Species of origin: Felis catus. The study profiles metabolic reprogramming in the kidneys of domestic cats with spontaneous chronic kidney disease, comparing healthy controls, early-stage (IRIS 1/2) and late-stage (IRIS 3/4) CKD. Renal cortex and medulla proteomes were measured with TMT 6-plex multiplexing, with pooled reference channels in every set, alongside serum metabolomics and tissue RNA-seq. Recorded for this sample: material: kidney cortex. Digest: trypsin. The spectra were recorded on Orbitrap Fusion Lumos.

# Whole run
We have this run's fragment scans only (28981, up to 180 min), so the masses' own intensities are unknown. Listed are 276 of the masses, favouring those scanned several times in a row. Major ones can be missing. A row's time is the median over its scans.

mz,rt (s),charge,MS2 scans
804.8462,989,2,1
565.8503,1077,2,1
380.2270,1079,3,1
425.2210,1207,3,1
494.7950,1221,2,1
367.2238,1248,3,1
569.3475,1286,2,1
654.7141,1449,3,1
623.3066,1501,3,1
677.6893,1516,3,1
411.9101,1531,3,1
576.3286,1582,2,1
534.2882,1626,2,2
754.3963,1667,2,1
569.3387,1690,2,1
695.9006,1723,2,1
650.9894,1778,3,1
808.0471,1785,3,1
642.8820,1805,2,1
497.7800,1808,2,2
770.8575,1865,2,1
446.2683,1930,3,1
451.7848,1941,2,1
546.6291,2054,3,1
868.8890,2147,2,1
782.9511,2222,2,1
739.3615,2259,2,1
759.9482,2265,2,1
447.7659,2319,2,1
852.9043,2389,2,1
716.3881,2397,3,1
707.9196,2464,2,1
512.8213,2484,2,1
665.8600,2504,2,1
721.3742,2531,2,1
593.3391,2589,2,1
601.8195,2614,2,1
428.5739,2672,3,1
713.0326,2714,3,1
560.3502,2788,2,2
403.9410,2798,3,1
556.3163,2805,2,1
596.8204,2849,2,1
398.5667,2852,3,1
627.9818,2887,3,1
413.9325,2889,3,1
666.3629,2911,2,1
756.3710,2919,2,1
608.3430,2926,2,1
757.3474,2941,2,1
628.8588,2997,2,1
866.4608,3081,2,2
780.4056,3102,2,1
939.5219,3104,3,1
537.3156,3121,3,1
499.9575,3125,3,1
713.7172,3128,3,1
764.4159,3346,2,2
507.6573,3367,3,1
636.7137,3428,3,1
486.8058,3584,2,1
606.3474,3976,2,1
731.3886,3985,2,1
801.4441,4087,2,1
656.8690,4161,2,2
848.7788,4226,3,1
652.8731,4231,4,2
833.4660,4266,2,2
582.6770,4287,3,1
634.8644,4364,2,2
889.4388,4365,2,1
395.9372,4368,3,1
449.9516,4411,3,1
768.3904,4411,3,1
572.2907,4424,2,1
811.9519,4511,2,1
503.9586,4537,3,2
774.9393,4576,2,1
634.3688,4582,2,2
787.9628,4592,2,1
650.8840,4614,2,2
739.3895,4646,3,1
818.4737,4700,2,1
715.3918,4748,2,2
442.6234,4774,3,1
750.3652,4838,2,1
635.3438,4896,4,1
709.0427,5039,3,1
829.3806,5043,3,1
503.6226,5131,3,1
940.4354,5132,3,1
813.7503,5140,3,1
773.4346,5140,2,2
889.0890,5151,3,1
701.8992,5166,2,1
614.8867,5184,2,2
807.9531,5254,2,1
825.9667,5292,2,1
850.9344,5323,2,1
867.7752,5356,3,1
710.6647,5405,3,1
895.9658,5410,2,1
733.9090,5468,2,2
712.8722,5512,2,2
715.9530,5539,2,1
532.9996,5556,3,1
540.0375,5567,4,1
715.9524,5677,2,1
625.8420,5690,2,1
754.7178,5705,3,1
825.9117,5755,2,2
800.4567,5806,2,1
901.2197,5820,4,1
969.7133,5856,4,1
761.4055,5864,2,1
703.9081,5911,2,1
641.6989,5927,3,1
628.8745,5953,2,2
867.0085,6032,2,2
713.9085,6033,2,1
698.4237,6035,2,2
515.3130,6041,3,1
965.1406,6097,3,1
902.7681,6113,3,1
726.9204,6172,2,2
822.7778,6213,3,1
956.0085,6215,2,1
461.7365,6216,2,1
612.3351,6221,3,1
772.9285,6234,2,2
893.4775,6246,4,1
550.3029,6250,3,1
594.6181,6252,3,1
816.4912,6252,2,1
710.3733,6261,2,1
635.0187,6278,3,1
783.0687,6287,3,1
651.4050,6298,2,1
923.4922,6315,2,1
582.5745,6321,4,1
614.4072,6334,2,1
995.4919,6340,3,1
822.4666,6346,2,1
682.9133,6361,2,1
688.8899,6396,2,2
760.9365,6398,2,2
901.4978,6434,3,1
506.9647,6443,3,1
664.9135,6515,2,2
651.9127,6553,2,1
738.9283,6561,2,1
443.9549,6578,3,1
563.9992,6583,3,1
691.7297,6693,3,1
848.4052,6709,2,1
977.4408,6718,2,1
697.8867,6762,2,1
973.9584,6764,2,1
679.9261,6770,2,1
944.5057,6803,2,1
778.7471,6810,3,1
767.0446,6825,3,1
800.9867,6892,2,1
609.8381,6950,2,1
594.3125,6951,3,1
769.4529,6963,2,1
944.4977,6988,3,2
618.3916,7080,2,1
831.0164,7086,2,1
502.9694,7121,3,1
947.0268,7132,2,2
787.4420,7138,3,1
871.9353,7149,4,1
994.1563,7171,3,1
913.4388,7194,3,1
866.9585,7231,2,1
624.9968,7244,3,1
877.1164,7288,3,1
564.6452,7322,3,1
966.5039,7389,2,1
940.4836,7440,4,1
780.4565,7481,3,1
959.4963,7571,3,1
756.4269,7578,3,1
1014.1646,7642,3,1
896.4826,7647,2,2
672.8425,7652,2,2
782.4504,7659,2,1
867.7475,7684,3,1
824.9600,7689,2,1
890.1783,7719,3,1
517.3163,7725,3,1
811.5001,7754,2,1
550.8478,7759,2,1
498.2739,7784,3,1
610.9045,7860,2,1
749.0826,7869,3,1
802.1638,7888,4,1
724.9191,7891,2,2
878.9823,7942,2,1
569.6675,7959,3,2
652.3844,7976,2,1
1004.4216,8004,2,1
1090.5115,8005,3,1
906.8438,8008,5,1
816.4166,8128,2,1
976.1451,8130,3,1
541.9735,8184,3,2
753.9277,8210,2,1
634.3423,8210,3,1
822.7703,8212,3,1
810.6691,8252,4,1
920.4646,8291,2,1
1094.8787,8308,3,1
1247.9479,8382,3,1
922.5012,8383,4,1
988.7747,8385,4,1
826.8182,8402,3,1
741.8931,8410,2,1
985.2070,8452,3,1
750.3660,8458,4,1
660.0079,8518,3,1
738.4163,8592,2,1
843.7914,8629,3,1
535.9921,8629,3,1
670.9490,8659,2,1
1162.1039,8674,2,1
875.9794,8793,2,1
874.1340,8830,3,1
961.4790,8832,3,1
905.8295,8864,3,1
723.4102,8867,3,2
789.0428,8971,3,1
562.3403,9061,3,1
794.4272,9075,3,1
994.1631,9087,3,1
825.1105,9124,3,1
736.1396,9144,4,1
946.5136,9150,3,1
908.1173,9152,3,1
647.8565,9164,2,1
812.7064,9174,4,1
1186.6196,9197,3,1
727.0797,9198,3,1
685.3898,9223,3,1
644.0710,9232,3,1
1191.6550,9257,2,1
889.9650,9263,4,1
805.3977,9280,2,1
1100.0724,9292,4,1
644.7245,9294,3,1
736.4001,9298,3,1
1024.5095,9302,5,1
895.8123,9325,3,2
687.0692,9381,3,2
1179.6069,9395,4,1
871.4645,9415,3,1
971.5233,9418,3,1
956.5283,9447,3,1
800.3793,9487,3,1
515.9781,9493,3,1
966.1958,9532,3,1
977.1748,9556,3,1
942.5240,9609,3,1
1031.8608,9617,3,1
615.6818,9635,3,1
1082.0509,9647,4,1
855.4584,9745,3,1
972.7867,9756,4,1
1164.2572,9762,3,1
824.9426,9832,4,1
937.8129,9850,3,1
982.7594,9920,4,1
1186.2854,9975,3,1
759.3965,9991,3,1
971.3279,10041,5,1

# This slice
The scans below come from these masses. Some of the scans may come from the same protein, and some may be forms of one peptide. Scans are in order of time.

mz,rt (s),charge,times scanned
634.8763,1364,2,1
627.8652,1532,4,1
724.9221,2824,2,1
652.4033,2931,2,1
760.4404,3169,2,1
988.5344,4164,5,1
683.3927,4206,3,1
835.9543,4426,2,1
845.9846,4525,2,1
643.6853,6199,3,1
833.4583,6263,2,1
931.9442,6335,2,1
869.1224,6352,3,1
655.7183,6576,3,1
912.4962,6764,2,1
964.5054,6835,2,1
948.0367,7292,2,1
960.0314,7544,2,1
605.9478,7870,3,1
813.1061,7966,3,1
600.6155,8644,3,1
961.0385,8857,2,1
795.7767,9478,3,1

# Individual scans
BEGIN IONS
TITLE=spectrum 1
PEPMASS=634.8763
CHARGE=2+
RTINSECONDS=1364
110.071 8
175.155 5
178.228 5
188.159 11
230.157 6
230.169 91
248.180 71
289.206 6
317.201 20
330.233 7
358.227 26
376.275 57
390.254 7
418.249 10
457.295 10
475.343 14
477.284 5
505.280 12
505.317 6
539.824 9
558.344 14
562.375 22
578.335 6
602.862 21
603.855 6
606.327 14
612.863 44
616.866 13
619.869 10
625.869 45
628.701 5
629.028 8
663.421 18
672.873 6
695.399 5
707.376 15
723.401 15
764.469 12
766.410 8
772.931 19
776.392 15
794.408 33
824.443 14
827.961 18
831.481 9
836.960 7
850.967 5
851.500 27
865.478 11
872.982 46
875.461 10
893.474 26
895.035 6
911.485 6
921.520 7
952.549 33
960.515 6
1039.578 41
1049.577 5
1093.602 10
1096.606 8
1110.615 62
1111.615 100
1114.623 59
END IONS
Fragment matches: whole tag at 230.169; a1 at 289.206; b1 at 317.201; y1 at 376.275; a2 at 390.254; b2 at 418.249; y2 at 475.343; a3 at 477.284; b3 at 505.280; y3 at 562.375; a4 at 578.335; b4 at 606.327; precursor-H2O^2 at 625.869; y4 at 663.421; b5 at 707.376; y5 at 764.469; a6 at 766.410; b6-H2O at 776.392; b6 at 794.408; y6 at 851.500; a7 at 865.478; b7-H2O at 875.461; b7 at 893.474; y7 at 952.549
Candidates, best first:
- [+229.1629]-STSTTSVK[+229.1629] (0.99)
From: Microtubule-associated protein (MAP4, A0ABI8AQJ9)

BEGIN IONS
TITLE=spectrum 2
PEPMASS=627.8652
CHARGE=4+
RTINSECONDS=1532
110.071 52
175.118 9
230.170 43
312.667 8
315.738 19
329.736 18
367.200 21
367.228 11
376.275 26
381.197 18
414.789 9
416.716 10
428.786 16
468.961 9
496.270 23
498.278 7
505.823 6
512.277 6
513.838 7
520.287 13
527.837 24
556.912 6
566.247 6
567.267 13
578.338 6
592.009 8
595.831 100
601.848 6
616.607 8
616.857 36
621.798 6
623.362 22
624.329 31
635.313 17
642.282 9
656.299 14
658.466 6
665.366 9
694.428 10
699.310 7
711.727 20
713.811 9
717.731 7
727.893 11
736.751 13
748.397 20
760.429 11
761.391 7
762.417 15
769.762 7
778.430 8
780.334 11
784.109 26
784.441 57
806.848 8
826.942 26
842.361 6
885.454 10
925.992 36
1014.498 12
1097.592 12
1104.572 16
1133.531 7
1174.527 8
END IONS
Fragment matches: whole tag at 230.170; b2^2 at 329.736; y1 at 376.275; b4^2 at 428.786; b9^3 at 468.961; b6^2 at 527.837; y3 at 578.338; precursor-H2O^4 at 623.362; b2 at 658.466; y4 at 665.366; b9-NH3^2 at 694.428; b17^3 at 711.727; y12^2 at 727.893; y17^3 at 736.751; y5 at 762.417; y14^2 at 826.942; y16^2 at 925.992; y9 at 1104.572
Candidates, best first:
- [+229.1629]-AK[+229.1629]PTPTPPRPSGTPSSDK[+229.1629] (0.99)
From: Microtubule-associated protein (MAP4, A0ABI8AQJ9)

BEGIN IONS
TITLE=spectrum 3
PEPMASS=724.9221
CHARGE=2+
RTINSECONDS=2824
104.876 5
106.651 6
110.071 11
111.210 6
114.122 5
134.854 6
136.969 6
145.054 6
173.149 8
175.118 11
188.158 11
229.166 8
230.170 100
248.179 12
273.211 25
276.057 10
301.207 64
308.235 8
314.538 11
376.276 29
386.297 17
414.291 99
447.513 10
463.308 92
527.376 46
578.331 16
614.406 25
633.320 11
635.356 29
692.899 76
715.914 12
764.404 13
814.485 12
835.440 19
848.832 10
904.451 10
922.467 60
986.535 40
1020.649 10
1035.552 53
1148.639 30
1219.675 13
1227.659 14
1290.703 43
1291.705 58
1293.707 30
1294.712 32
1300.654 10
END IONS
Fragment matches: whole tag at 230.170; a1 at 273.211; b1 at 301.207; y1 at 376.276; a2 at 386.297; b2 at 414.291; y2 at 463.308; b3 at 527.376; y3 at 578.331; b4 at 614.406; y4 at 635.356; precursor-H2O^2 at 715.914; y5 at 764.404; b6 at 814.485; y6 at 835.440; y7-H2O at 904.451; y7 at 922.467; b8 at 986.535; y8 at 1035.552; y9 at 1148.639
Candidates, best first:
- [+229.1629]-AIISAEGDSK[+229.1629] (0.99)
From: Prohibitin (PHB, A8WA76)

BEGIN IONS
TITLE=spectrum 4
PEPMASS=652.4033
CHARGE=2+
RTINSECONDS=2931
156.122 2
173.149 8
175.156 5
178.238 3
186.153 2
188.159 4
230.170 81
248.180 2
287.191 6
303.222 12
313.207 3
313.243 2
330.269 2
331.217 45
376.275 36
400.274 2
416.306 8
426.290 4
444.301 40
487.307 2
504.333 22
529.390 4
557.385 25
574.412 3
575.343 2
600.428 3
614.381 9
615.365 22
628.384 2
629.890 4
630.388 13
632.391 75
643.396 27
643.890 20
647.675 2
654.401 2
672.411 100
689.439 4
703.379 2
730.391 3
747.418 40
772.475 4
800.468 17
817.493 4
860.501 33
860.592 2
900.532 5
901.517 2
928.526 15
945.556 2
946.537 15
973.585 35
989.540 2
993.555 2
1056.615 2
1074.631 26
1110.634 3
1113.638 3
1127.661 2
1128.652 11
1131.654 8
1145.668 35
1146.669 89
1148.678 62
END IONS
Fragment matches: whole tag at 230.170; a1 at 303.222; b1 at 331.217; y1 at 376.275; a2 at 416.306; b2-H2O at 426.290; b2 at 444.301; y2 at 504.333; a3 at 529.390; b3 at 557.385; y3-H2O at 614.381; y3-NH3 at 615.365; y3 at 632.391; precursor-H2O^2 at 643.396; precursor-NH3^2 at 643.890; b4-H2O at 654.401; b4 at 672.411; y4-NH3 at 730.391; y4 at 747.418; a5 at 772.475; b5 at 800.468; y5 at 860.501; a6 at 900.532; b6 at 928.526; y6 at 973.585
Candidates, best first:
- [+229.1629]-TLLDQQK[+229.1629] (0.99)
From: Serotransferrin (TF, A0ABI7XZV6)

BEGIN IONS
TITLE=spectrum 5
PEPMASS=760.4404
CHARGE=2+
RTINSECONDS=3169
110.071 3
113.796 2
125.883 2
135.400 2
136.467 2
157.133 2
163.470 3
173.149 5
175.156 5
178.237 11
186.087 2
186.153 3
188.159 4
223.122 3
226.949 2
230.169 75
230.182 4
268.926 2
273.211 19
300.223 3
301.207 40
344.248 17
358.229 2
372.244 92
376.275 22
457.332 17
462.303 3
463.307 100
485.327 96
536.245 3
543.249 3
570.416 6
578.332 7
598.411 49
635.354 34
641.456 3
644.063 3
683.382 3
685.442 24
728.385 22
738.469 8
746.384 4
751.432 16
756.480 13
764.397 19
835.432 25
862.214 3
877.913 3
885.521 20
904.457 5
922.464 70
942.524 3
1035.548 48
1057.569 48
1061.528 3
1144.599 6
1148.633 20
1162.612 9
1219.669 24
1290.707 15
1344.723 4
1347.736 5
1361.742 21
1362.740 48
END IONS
Compared with scan 3, this peptide measures about 71.04 Da heavier. Recurring here: scan 3's y2, y3, y4, y5, y6, y7, y8 and y9. Moved by the same mass: scan 3's b2 to 485.327 (b3 here), b3 to 598.411 (b4 here), b4 to 685.442 (b5 here), b6 to 885.521 (b7 here), b8 to 1057.569 (b9 here).
Fragment matches: whole tag at 230.169; a1 at 273.211; b1 at 301.207; a2 at 344.248; b2 at 372.244; y1 at 376.275; a3 at 457.332; y2 at 463.307; b3 at 485.327; a4 at 570.416; y3 at 578.332; b4 at 598.411; y4 at 635.354; b5 at 685.442; b6-H2O at 738.469; y5-H2O at 746.384; precursor-H2O^2 at 751.432; b6 at 756.480; y5 at 764.397; y6 at 835.432; b7 at 885.521; y7-H2O at 904.457; y7 at 922.464; y8 at 1035.548; b9 at 1057.569; b10 at 1144.599; y9 at 1148.633; y10 at 1219.669
Candidates, best first:
- [+229.1629]-AAIISAEGDSK[+229.1629] (0.99)
From: Prohibitin (PHB, A8WA76)

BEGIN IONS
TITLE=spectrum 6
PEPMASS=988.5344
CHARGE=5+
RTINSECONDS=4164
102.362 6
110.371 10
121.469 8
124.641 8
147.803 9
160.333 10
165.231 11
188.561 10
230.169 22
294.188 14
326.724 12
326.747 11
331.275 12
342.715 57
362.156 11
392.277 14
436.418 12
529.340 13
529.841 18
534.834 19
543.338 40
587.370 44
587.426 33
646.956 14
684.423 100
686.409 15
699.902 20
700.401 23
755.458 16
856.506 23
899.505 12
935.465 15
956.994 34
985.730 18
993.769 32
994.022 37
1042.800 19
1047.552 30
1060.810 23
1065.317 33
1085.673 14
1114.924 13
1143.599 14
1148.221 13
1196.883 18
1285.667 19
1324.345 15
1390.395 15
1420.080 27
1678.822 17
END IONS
Fragment matches: whole tag at 230.169; y3^2 at 294.188; y4^2 at 342.715; b3^2 at 392.277; b6^2 at 543.338; y3 at 587.370; b1 at 587.426; y4 at 684.423; b9^2 at 699.902; b9^2+i at 700.401; y5 at 755.458; y6 at 856.506; b6 at 1085.673; b32^3 at 1285.667
Candidates, best first:
- [+229.1629]-K[+229.1629]PVSSQPSELSSESSGISK[+229.1629]PEEGRPAGSVTGNDITAPPNK[+229.1629] (0.60)
From: a variant or close relative of Microtubule-associated protein (MAP4, A0ABI8AQJ9), if the peptide is right

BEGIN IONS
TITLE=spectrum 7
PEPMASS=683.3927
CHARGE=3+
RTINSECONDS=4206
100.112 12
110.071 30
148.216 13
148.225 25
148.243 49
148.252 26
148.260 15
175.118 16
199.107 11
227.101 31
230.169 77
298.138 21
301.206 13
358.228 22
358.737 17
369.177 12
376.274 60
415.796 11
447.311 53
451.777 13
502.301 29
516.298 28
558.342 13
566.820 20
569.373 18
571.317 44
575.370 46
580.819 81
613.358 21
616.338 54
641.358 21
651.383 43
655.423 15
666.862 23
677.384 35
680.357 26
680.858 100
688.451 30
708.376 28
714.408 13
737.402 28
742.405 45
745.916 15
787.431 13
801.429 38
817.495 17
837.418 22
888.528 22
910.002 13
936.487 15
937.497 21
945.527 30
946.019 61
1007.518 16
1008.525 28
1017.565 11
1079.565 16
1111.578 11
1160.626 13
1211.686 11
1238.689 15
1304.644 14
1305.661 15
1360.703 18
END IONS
Fragment matches: whole tag at 230.169; b2^2 at 358.737; y1 at 376.274; y2 at 447.311; b3^2 at 451.777; b4^2 at 516.298; y3-NH3 at 558.342; y3 at 575.370; b5^2 at 580.819; b6^2 at 616.338; precursor-H2O^3 at 677.384; b7^2 at 680.858; y4 at 688.451; b8^2 at 737.402; b9^2 at 801.429; y5 at 817.495; y6 at 888.528; y7 at 1017.565; b5 at 1160.626; b7 at 1360.703
Candidates, best first:
- [+229.1629]-K[+229.1629]EWEEAELQAK[+229.1629] (0.99)
From: Amyloid beta precursor like protein 2 (APLP2, A0ABI7Y515)

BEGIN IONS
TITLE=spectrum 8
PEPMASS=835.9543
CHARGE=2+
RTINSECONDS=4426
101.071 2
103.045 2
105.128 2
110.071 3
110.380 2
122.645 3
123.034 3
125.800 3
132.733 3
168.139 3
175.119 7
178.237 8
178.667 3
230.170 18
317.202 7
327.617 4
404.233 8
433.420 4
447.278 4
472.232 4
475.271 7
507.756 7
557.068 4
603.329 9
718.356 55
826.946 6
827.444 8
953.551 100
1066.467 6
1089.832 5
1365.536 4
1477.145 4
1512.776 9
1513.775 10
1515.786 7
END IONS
Fragment matches: imm(Q) at 101.071; y1 at 175.119; whole tag at 230.170; b1 at 317.202; b2 at 404.233; a3 at 447.278; b3 at 475.271; b4 at 603.329; b5 at 718.356; precursor-H2O^2 at 826.946; precursor-NH3^2 at 827.444; y10 at 953.551
Candidates, best first:
- [+229.1629]-SSAQDPQAALGALGR (0.90)
From: Valine--tRNA ligase (VARS1, A0ABI7Y7N7)

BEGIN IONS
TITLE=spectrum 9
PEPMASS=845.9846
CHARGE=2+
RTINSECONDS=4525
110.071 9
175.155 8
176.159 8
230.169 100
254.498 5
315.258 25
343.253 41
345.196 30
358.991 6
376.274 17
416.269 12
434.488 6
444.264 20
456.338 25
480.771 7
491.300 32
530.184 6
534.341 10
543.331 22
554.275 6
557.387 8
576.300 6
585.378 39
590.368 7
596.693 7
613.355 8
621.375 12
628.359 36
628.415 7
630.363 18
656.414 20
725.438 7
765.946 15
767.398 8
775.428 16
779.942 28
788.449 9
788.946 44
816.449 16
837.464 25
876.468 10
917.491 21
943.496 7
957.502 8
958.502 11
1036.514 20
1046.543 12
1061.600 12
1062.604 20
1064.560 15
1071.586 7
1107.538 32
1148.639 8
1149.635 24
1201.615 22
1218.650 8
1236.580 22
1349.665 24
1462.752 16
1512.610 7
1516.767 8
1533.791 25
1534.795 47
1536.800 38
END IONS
Fragment matches: whole tag at 230.169; b1 at 345.196; y1 at 376.274; a2 at 416.269; b2 at 444.264; y3 at 534.341; b3 at 543.331; y4 at 621.375; b4 at 630.363; precursor-NH3^2 at 837.464; b7 at 957.502; y8 at 1061.600; y9 at 1148.639
Candidates, best first:
- [+229.1629]-DVVSPTEISSAK[+229.1629] (0.99)
From: Microtubule-associated protein (MAP4, A0ABI8AQJ9)

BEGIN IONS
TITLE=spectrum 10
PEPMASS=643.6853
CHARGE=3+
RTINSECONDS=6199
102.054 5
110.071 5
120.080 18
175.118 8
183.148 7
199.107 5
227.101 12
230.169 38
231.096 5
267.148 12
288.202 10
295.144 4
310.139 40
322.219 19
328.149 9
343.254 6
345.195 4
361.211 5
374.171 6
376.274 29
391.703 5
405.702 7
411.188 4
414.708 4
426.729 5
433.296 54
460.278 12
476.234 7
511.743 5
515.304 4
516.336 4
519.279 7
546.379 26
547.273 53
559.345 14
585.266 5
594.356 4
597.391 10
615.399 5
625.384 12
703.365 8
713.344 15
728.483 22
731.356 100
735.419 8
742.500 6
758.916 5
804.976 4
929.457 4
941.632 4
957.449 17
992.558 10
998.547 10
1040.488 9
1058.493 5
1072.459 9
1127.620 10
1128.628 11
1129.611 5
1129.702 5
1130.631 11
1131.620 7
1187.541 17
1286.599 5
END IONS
Fragment matches: imm(E) at 102.054; internal PE-CO at 199.107; internal PE at 227.101; whole tag at 230.169; internal ET at 231.096; internal PET-H2O at 310.139; y4^2 at 322.219; internal PET at 328.149; b1 at 345.195; y1 at 376.274; internal PSPE at 411.188; y2 at 433.296; b2 at 476.234; a3 at 519.279; y3 at 546.379; b3 at 547.273; a5 at 703.365; b5-H2O at 713.344; b5 at 731.356; y5 at 742.500; a7 at 929.457; b7 at 957.449; b8-H2O at 1040.488; b8 at 1058.493; b9 at 1187.541; b10 at 1286.599
Candidates, best first:
- [+229.1629]-DMAPSPETEVPLGK[+229.1629] (0.99)
From: Microtubule-associated protein (MAP4, A0ABI8AQJ9)

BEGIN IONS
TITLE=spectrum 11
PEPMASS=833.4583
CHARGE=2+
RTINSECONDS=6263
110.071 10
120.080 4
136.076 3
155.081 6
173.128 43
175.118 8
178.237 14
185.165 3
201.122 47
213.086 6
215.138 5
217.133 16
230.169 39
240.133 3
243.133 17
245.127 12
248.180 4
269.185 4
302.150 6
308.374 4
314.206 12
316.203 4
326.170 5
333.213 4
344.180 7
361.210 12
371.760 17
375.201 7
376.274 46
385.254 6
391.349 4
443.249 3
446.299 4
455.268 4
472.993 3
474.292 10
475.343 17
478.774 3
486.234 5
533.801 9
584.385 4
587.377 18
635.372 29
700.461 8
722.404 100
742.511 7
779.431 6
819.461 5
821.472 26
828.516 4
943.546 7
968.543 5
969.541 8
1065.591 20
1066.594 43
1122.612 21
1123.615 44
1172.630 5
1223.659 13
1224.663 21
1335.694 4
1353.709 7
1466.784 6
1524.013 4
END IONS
Fragment matches: imm(F) at 120.080; internal GP at 155.081; a2 at 173.128; b2 at 201.122; internal LE-CO at 215.138; internal PF-CO at 217.133; whole tag at 230.169; internal LE at 243.133; internal PF at 245.127; internal GPF at 302.150; b3 at 314.206; internal LET-H2O at 326.170; internal LET at 344.180; y1 at 376.274; b4 at 443.249; y2 at 475.343; y3 at 635.372; y4 at 722.404; y5 at 821.472; y6 at 968.543; y7 at 1065.591; y8 at 1122.612; y9 at 1223.659
Candidates, best first:
- TVLETGPFVSC[+57.0215]VK[+229.1629] (0.99)
From: Serotransferrin (TF, A0ABI7XZV6)

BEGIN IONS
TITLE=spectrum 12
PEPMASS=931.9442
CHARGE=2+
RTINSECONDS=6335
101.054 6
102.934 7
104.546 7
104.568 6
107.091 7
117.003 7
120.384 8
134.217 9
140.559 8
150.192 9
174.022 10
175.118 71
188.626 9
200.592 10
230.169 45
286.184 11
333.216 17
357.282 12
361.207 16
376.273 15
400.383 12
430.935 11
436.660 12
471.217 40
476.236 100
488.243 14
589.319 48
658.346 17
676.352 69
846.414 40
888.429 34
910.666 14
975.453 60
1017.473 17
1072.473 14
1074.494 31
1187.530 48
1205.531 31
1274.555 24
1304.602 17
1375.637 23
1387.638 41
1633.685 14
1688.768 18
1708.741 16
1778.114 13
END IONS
Fragment matches: y1 at 175.118; whole tag at 230.169; a1 at 333.216; b1 at 361.207; y4-NH3 at 471.217; b2 at 476.236; y4 at 488.243; b3 at 589.319; y6 at 658.346; b4 at 676.352; y8 at 846.414; b6 at 888.429; y9 at 975.453; b7 at 1017.473; y10-H2O at 1072.473; b8 at 1074.494; y11 at 1187.530; b9 at 1205.531; y12 at 1274.555; b10 at 1304.602; b11 at 1375.637; y13 at 1387.638; b14 at 1688.768
Candidates, best first:
- [+229.1629]-MDLSPDEGMVAPTDR (0.99)
From: Microtubule-associated protein (MAP4, A0ABI8AQJ9)

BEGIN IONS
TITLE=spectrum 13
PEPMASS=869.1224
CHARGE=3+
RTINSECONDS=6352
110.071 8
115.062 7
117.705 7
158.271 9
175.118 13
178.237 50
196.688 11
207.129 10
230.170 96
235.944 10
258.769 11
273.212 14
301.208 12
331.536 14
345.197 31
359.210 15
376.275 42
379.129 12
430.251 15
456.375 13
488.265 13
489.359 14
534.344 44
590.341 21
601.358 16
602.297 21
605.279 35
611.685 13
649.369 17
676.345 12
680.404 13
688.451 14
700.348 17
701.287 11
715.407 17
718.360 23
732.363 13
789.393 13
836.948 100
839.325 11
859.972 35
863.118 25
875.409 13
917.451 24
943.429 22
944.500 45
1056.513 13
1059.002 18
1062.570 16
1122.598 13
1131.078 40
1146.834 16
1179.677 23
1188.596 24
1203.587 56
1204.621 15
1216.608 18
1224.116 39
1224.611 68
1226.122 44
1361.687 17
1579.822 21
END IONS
Fragment matches: whole tag at 230.170; b1 at 345.197; y1 at 376.275; y2 at 489.359; y8^2 at 601.358; b3 at 605.279; y4 at 688.451; b4-H2O at 700.348; b4 at 718.360; b5 at 789.393; precursor-H2O^3 at 863.118; b6 at 917.451; y14^2 at 944.500; b16^2 at 1059.002; y17^2 at 1131.078
Candidates, best first:
- [+229.1629]-DMEIAQTQEEVREEAQLK[+229.1629] (0.99)
From: Microtubule-associated protein (MAP4, A0ABI8AQJ9)

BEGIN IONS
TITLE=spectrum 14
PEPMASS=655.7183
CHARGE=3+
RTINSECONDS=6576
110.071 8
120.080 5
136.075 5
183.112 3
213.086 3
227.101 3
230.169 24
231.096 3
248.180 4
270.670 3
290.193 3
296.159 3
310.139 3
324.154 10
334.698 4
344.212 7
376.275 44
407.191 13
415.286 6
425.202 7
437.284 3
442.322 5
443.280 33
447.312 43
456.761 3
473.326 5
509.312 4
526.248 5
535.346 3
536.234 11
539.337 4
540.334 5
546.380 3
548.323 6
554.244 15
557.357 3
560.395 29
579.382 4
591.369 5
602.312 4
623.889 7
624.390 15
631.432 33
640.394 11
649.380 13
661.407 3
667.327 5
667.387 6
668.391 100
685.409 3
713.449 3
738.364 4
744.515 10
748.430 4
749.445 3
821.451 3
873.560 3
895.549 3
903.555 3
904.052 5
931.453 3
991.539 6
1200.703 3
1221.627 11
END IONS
Fragment matches: internal ET-H2O at 213.086; internal PE at 227.101; whole tag at 230.169; internal ET at 231.096; internal PPE at 324.154; b1 at 344.212; y1 at 376.275; a2 at 415.286; internal PPET at 425.202; y6^2 at 437.284; b2 at 443.280; y2 at 447.312; b3 at 540.334; internal PPETE at 554.244; y3 at 560.395; y4 at 631.432; a4 at 640.394; y10^2 at 649.380; internal PPETEI at 667.327; b4 at 668.391; y5 at 744.515; y6 at 873.560; b7 at 991.539; y9 at 1200.703; b9 at 1221.627
Candidates, best first:
- [+229.1629]-NVPQPPETEIALAK[+229.1629] (0.99)
From: Microtubule-associated protein (MAP4, A0ABI8AQJ9)

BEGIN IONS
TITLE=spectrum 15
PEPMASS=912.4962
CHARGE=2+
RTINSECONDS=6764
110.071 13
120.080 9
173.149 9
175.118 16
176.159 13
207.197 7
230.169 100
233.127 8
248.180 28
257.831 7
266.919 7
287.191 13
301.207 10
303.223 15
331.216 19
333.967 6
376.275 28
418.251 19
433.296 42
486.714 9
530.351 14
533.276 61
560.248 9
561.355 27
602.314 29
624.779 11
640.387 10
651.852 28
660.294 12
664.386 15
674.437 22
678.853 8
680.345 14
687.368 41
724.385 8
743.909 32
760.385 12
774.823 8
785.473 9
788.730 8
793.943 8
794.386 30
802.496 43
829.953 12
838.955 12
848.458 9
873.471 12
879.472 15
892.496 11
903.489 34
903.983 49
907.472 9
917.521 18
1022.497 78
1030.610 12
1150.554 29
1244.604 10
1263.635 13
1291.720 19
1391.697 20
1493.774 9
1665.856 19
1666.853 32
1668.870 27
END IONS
Fragment matches: imm(F) at 120.080; whole tag at 230.169; a1 at 303.223; b1 at 331.216; y1 at 376.275; b2 at 418.251; y2 at 433.296; b3 at 533.276; y3 at 561.355; y4 at 674.437; b4 at 680.345; y5-NH3 at 785.473; b5 at 794.386; y5 at 802.496; a6 at 879.472; precursor-H2O^2 at 903.489; precursor-NH3^2 at 903.983; b6 at 907.472; y6 at 917.521; b7 at 1022.497; y7 at 1030.610; b8 at 1150.554; b9 at 1263.635; y9 at 1291.720; b10 at 1391.697; y11 at 1493.774
Candidates, best first:
- [+229.1629]-TSDFNLDQLQGK[+229.1629] (0.99)
From: Serotransferrin (TF, A0ABI7XZV6)

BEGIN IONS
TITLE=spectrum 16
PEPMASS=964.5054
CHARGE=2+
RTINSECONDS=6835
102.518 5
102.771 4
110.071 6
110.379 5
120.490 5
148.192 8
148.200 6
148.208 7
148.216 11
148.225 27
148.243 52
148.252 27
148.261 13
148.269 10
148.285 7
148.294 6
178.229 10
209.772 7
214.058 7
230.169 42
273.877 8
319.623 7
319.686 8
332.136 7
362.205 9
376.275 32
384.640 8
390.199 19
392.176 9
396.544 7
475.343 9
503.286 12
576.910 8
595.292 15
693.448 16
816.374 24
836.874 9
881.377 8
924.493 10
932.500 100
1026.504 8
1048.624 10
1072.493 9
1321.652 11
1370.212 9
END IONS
Fragment matches: whole tag at 230.169; a1 at 362.205; y1 at 376.275; b1 at 390.199; y2 at 475.343; b2 at 503.286; y4 at 693.448; b5-CH4SO at 816.374; precursor-CH4SO^2 at 932.500; y8 at 1048.624; b8-CH4SO at 1072.493
Candidates, best first:
- [+229.1629]-C[+57.0215]LM[+15.9949]DDAGQVAFVK[+229.1629] (0.99)
From: Serotransferrin (TF, A0ABI7XZV6)

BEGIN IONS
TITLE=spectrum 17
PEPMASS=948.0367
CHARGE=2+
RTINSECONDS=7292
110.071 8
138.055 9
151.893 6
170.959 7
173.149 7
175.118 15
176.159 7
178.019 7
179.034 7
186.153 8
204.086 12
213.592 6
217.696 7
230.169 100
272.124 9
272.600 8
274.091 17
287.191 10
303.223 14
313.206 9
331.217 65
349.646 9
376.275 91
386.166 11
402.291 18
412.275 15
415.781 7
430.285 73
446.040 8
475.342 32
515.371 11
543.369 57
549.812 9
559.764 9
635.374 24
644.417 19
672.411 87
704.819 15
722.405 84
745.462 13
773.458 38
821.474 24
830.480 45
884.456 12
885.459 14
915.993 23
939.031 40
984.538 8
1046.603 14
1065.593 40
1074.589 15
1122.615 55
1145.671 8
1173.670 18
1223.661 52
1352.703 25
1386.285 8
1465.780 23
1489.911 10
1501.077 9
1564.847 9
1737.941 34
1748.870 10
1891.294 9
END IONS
Against scan 11, the neutral mass is about 229.16 Da heavier. The peaks in common include that scan's y1, y2, y3, y4, y5, y7, y8 and y9. Shifted by that mass: scan 11's b2 to 430.285, b3 to 543.369, b4 to 672.411.
Fragment matches: whole tag at 230.169; a1 at 303.223; b1 at 331.217; y1 at 376.275; a2 at 402.291; b2-H2O at 412.275; b2 at 430.285; y2 at 475.342; a3 at 515.371; b3 at 543.369; y3 at 635.374; a4 at 644.417; b4 at 672.411; y4 at 722.405; a5 at 745.462; b5 at 773.458; y5 at 821.474; b6 at 830.480; precursor-H2O^2 at 939.031; y7 at 1065.593; y8 at 1122.615; a9 at 1145.671; b9 at 1173.670; y9 at 1223.661; y10 at 1352.703; y11 at 1465.780; y12 at 1564.847
Candidates, best first:
- [+229.1629]-TVLETGPFVSC[+57.0215]VK[+229.1629] (0.99)
From: Serotransferrin (TF, A0ABI7XZV6)

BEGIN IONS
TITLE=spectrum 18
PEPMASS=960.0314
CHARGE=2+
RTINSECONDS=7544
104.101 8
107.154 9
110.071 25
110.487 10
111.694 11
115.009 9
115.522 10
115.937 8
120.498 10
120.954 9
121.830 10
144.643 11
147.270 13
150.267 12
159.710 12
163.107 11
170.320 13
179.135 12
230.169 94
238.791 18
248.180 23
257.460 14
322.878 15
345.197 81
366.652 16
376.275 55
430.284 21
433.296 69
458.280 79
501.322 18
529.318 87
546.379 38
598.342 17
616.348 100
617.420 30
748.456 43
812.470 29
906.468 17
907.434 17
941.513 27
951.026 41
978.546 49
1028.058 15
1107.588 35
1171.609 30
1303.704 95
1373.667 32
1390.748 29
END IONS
Fragment matches: whole tag at 230.169; b1 at 345.197; y1 at 376.275; a2 at 430.284; y2 at 433.296; b2 at 458.280; a3 at 501.322; b3 at 529.318; y3 at 546.379; b4-H2O at 598.342; b4 at 616.348; y4 at 617.420; y5 at 748.456; b6 at 812.470; b7 at 941.513; precursor-H2O^2 at 951.026; y7 at 978.546; y8 at 1107.588; b9 at 1171.609; y10 at 1303.704; b11 at 1373.667; y11 at 1390.748
Candidates, best first:
- [+229.1629]-DLASPVETEMALGK[+229.1629] (0.99)
From: Microtubule-associated protein (MAP4, A0ABI8AQJ9)

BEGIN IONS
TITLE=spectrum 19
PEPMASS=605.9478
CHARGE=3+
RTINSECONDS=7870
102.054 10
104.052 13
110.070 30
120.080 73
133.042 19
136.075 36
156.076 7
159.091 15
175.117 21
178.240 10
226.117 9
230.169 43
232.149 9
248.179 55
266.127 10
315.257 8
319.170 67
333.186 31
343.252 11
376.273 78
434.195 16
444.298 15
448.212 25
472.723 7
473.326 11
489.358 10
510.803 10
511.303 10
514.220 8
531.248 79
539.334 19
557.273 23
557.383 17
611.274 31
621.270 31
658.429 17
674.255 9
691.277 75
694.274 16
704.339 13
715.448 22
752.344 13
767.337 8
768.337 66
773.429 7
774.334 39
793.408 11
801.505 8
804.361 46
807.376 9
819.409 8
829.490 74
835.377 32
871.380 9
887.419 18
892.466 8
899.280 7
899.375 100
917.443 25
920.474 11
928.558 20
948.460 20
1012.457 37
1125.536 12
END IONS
Fragment matches: imm(E) at 102.054; imm(M) at 104.052; imm(F) at 120.080; imm(C(cam)) at 133.042; y1 at 175.117; whole tag at 230.169; y5^2 at 266.127; y3 at 319.170; y4 at 434.195; y5-NH3 at 514.220; y5 at 531.248; b3-CH4SO at 557.273; b3 at 621.270; y6-NH3 at 674.255; y6 at 691.277; b4-CH4SO at 704.339; b4 at 768.337; y7 at 804.361; b5-CH4SO at 835.377; a5 at 871.380; b5 at 899.375; y8 at 917.443; b6-CH4SO at 948.460; b6 at 1012.457; b7 at 1125.536
Candidates, best first:
- [+229.1629]-M[+15.9949]EDFMLLC[+57.0215]PDGSR (0.99)
From: Serotransferrin (TF, A0ABI7XZV6)

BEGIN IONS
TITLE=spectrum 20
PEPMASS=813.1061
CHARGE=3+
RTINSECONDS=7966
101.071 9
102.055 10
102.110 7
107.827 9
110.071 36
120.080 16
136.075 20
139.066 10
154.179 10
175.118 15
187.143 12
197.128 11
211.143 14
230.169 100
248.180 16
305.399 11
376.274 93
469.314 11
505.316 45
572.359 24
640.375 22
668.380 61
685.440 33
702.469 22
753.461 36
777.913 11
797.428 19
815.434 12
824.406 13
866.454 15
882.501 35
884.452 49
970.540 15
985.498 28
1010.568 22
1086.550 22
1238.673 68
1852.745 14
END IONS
Fragment matches: none
Candidates, best first: none found

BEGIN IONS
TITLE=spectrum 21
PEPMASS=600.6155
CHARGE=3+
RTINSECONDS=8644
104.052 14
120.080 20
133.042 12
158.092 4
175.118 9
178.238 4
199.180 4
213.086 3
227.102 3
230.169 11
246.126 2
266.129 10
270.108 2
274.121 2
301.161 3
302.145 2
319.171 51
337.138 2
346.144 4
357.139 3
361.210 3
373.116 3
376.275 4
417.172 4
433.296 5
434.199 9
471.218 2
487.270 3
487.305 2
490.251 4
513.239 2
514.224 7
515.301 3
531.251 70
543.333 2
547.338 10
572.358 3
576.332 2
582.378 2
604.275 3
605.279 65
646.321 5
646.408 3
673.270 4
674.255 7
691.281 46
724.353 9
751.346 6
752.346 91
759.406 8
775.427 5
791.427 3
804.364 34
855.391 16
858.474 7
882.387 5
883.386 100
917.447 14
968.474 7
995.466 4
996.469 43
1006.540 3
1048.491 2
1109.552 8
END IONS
Compared with scan 19, this peptide measures about 16.00 Da lighter. The peaks in common include that scan's y1, y3, y4, y5, y5^2, y6, y7 and y8. Moved by the same mass: scan 19's b3 to 605.279, b4 to 752.346, b5 to 883.386, b6 to 996.469, b7 to 1109.552.
Fragment matches: imm(M) at 104.052; imm(F) at 120.080; imm(C(cam)) at 133.042; y1-NH3 at 158.092; y1 at 175.118; internal PD at 213.086; whole tag at 230.169; internal LC[+57.0215]-CO at 246.126; y5^2 at 266.129; internal PDG at 270.108; internal LC[+57.0215] at 274.121; y3-H2O at 301.161; y3-NH3 at 302.145; y3 at 319.171; y6-H2O^2 at 337.138; y6^2 at 346.144; internal PDGS at 357.139; b1 at 361.210; internal C[+57.0215]PD at 373.116; y4-NH3 at 417.172; y4 at 434.199; b2 at 490.251; y5-H2O at 513.239; y5-NH3 at 514.224; y5 at 531.251; b3 at 605.279; y6-H2O at 673.270; y6-NH3 at 674.255; y6 at 691.281; a4 at 724.353; b4 at 752.346; y7 at 804.364; a5 at 855.391; b5 at 883.386; y8 at 917.447; a6 at 968.474; b6 at 996.469; y9 at 1048.491; b7 at 1109.552
Candidates, best first:
- [+229.1629]-MEDFMLLC[+57.0215]PDGSR (0.99)
From: Serotransferrin (TF, A0ABI7XZV6)

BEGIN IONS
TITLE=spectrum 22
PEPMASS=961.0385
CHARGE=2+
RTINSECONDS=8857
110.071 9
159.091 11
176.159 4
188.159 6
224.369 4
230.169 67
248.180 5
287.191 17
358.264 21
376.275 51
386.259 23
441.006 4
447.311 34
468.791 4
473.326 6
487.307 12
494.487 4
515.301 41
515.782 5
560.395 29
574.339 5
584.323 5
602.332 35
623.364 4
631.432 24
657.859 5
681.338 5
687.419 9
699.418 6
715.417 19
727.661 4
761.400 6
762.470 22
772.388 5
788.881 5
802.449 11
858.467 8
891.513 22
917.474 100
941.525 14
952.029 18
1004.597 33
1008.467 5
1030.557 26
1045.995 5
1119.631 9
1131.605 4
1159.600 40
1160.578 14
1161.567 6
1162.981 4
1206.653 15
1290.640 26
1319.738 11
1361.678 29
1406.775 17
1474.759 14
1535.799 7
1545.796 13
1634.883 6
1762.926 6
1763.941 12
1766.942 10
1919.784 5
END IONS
Fragment matches: whole tag at 230.169; b1 at 287.191; a2 at 358.264; y1 at 376.275; b2 at 386.259; y2 at 447.311; a3 at 487.307; b3 at 515.301; y3 at 560.395; a4 at 574.339; b4-H2O at 584.323; b4 at 602.332; y4 at 631.432; a5 at 687.419; b5 at 715.417; y5 at 762.470; b6 at 802.449; y6 at 891.513; b7 at 917.474; precursor-H2O^2 at 952.029; y7 at 1004.597; b8 at 1030.557; y8 at 1119.631; a9 at 1131.605; b9 at 1159.600; y9 at 1206.653; b10 at 1290.640; y10 at 1319.738; b11 at 1361.678; y11 at 1406.775; b12 at 1474.759; b13 at 1545.796; y13 at 1634.883
Candidates, best first:
- [+229.1629]-GVESLSDIEMALAK[+229.1629] (0.99)
From: Microtubule-associated protein (MAP4, A0ABI8AQJ9)

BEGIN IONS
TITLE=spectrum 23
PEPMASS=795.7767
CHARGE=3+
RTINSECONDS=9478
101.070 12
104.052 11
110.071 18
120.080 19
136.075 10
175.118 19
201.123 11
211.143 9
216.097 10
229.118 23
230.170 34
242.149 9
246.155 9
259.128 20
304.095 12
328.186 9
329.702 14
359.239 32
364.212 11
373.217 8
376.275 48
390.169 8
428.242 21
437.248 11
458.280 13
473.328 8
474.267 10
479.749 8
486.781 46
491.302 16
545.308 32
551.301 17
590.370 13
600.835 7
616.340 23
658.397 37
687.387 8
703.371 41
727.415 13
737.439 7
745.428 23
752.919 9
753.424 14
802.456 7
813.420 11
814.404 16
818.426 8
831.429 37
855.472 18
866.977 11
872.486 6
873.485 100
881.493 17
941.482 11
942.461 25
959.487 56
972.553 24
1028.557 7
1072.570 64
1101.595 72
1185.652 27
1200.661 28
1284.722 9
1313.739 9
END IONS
Fragment matches: imm(Q) at 101.070; y1 at 175.118; internal SL at 201.123; internal SQ at 216.097; internal VE at 229.118; whole tag at 230.170; internal LQ at 242.149; y2 at 246.155; internal VEV at 328.186; y3 at 359.239; b2 at 458.280; y4 at 474.267; b3 at 545.308; y6 at 616.340; b4 at 658.397; y7 at 703.371; b5-H2O at 727.415; b5 at 745.428; y8-H2O at 813.420; y8-NH3 at 814.404; y8 at 831.429; b6-H2O at 855.472; b6 at 873.485; y9-H2O at 941.482; y9-NH3 at 942.461; y9 at 959.487; b7 at 972.553; y10 at 1072.570; b8 at 1101.595; y11 at 1185.652; b9 at 1200.661; y12 at 1284.722; b10 at 1313.739
Candidates, best first:
- [+229.1629]-VESLSQVEVILQQSAADIAR (0.99)
From: Laminin subunit beta 1 (LAMB1, A0ABI7X5Y1)

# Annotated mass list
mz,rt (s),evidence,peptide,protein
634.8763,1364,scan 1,[+229.1629]-STSTTSVK[+229.1629],MAP4
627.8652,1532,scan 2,[+229.1629]-AK[+229.1629]PTPTPPRPSGTPSSDK[+229.1629],MAP4
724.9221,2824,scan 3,[+229.1629]-AIISAEGDSK[+229.1629],PHB
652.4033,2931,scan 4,[+229.1629]-TLLDQQK[+229.1629],Serotransferrin (A0ABI7XZV6)
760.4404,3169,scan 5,[+229.1629]-AAIISAEGDSK[+229.1629],PHB
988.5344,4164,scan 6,[+229.1629]-K[+229.1629]PVSSQPSELSSESSGISK[+229.1629]PEEGRPAGSVTGNDITAPPNK[+229.1629] (uncertain),"a variant or close relative of MAP4, if the peptide is right"
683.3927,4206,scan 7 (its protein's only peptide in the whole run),[+229.1629]-K[+229.1629]EWEEAELQAK[+229.1629],APLP2 (rests on one peptide)
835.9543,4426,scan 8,[+229.1629]-SSAQDPQAALGALGR,VARS1
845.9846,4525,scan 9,[+229.1629]-DVVSPTEISSAK[+229.1629],MAP4
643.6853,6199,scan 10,[+229.1629]-DMAPSPETEVPLGK[+229.1629],MAP4
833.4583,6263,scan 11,TVLETGPFVSC[+57.0215]VK[+229.1629],Serotransferrin (A0ABI7XZV6)
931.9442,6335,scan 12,[+229.1629]-MDLSPDEGMVAPTDR,MAP4
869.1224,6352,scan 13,[+229.1629]-DMEIAQTQEEVREEAQLK[+229.1629],MAP4
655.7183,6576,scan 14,[+229.1629]-NVPQPPETEIALAK[+229.1629],MAP4
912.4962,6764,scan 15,[+229.1629]-TSDFNLDQLQGK[+229.1629],Serotransferrin (A0ABI7XZV6)
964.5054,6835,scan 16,[+229.1629]-C[+57.0215]LM[+15.9949]DDAGQVAFVK[+229.1629],Serotransferrin (A0ABI7XZV6)
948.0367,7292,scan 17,[+229.1629]-TVLETGPFVSC[+57.0215]VK[+229.1629],Serotransferrin (A0ABI7XZV6)
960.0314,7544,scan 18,[+229.1629]-DLASPVETEMALGK[+229.1629],MAP4
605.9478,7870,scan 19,[+229.1629]-M[+15.9949]EDFMLLC[+57.0215]PDGSR,Serotransferrin (A0ABI7XZV6)
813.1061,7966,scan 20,unassigned,-
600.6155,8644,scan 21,[+229.1629]-MEDFMLLC[+57.0215]PDGSR,Serotransferrin (A0ABI7XZV6)
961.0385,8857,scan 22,[+229.1629]-GVESLSDIEMALAK[+229.1629],MAP4
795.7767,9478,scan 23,[+229.1629]-VESLSQVEVILQQSAADIAR,LAMB1

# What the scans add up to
- Scans 1, 2, 9, 10, 12, 13, 14, 18 and 22: 9 peptides of Microtubule-associated protein (MAP4, A0ABI8AQJ9). These scans cover residues 365-379, 386-411, 468-481, 496-509, 524-537, 574-591, 1970-1977 and 1996-2013 of its 2258 residues. Scan 6 may belong here too.
- Scans 3 and 5: 2 peptides of Prohibitin (PHB, A8WA76). These scans cover residues 209-219 of its 272 residues.
- Scans 4, 11, 15, 16, 17, 19 and 21: 5 peptides of Serotransferrin (TF, A0ABI7XZV6). These scans cover residues 48-60, 123-134, 218-230, 585-597 and 629-635 of its 708 residues.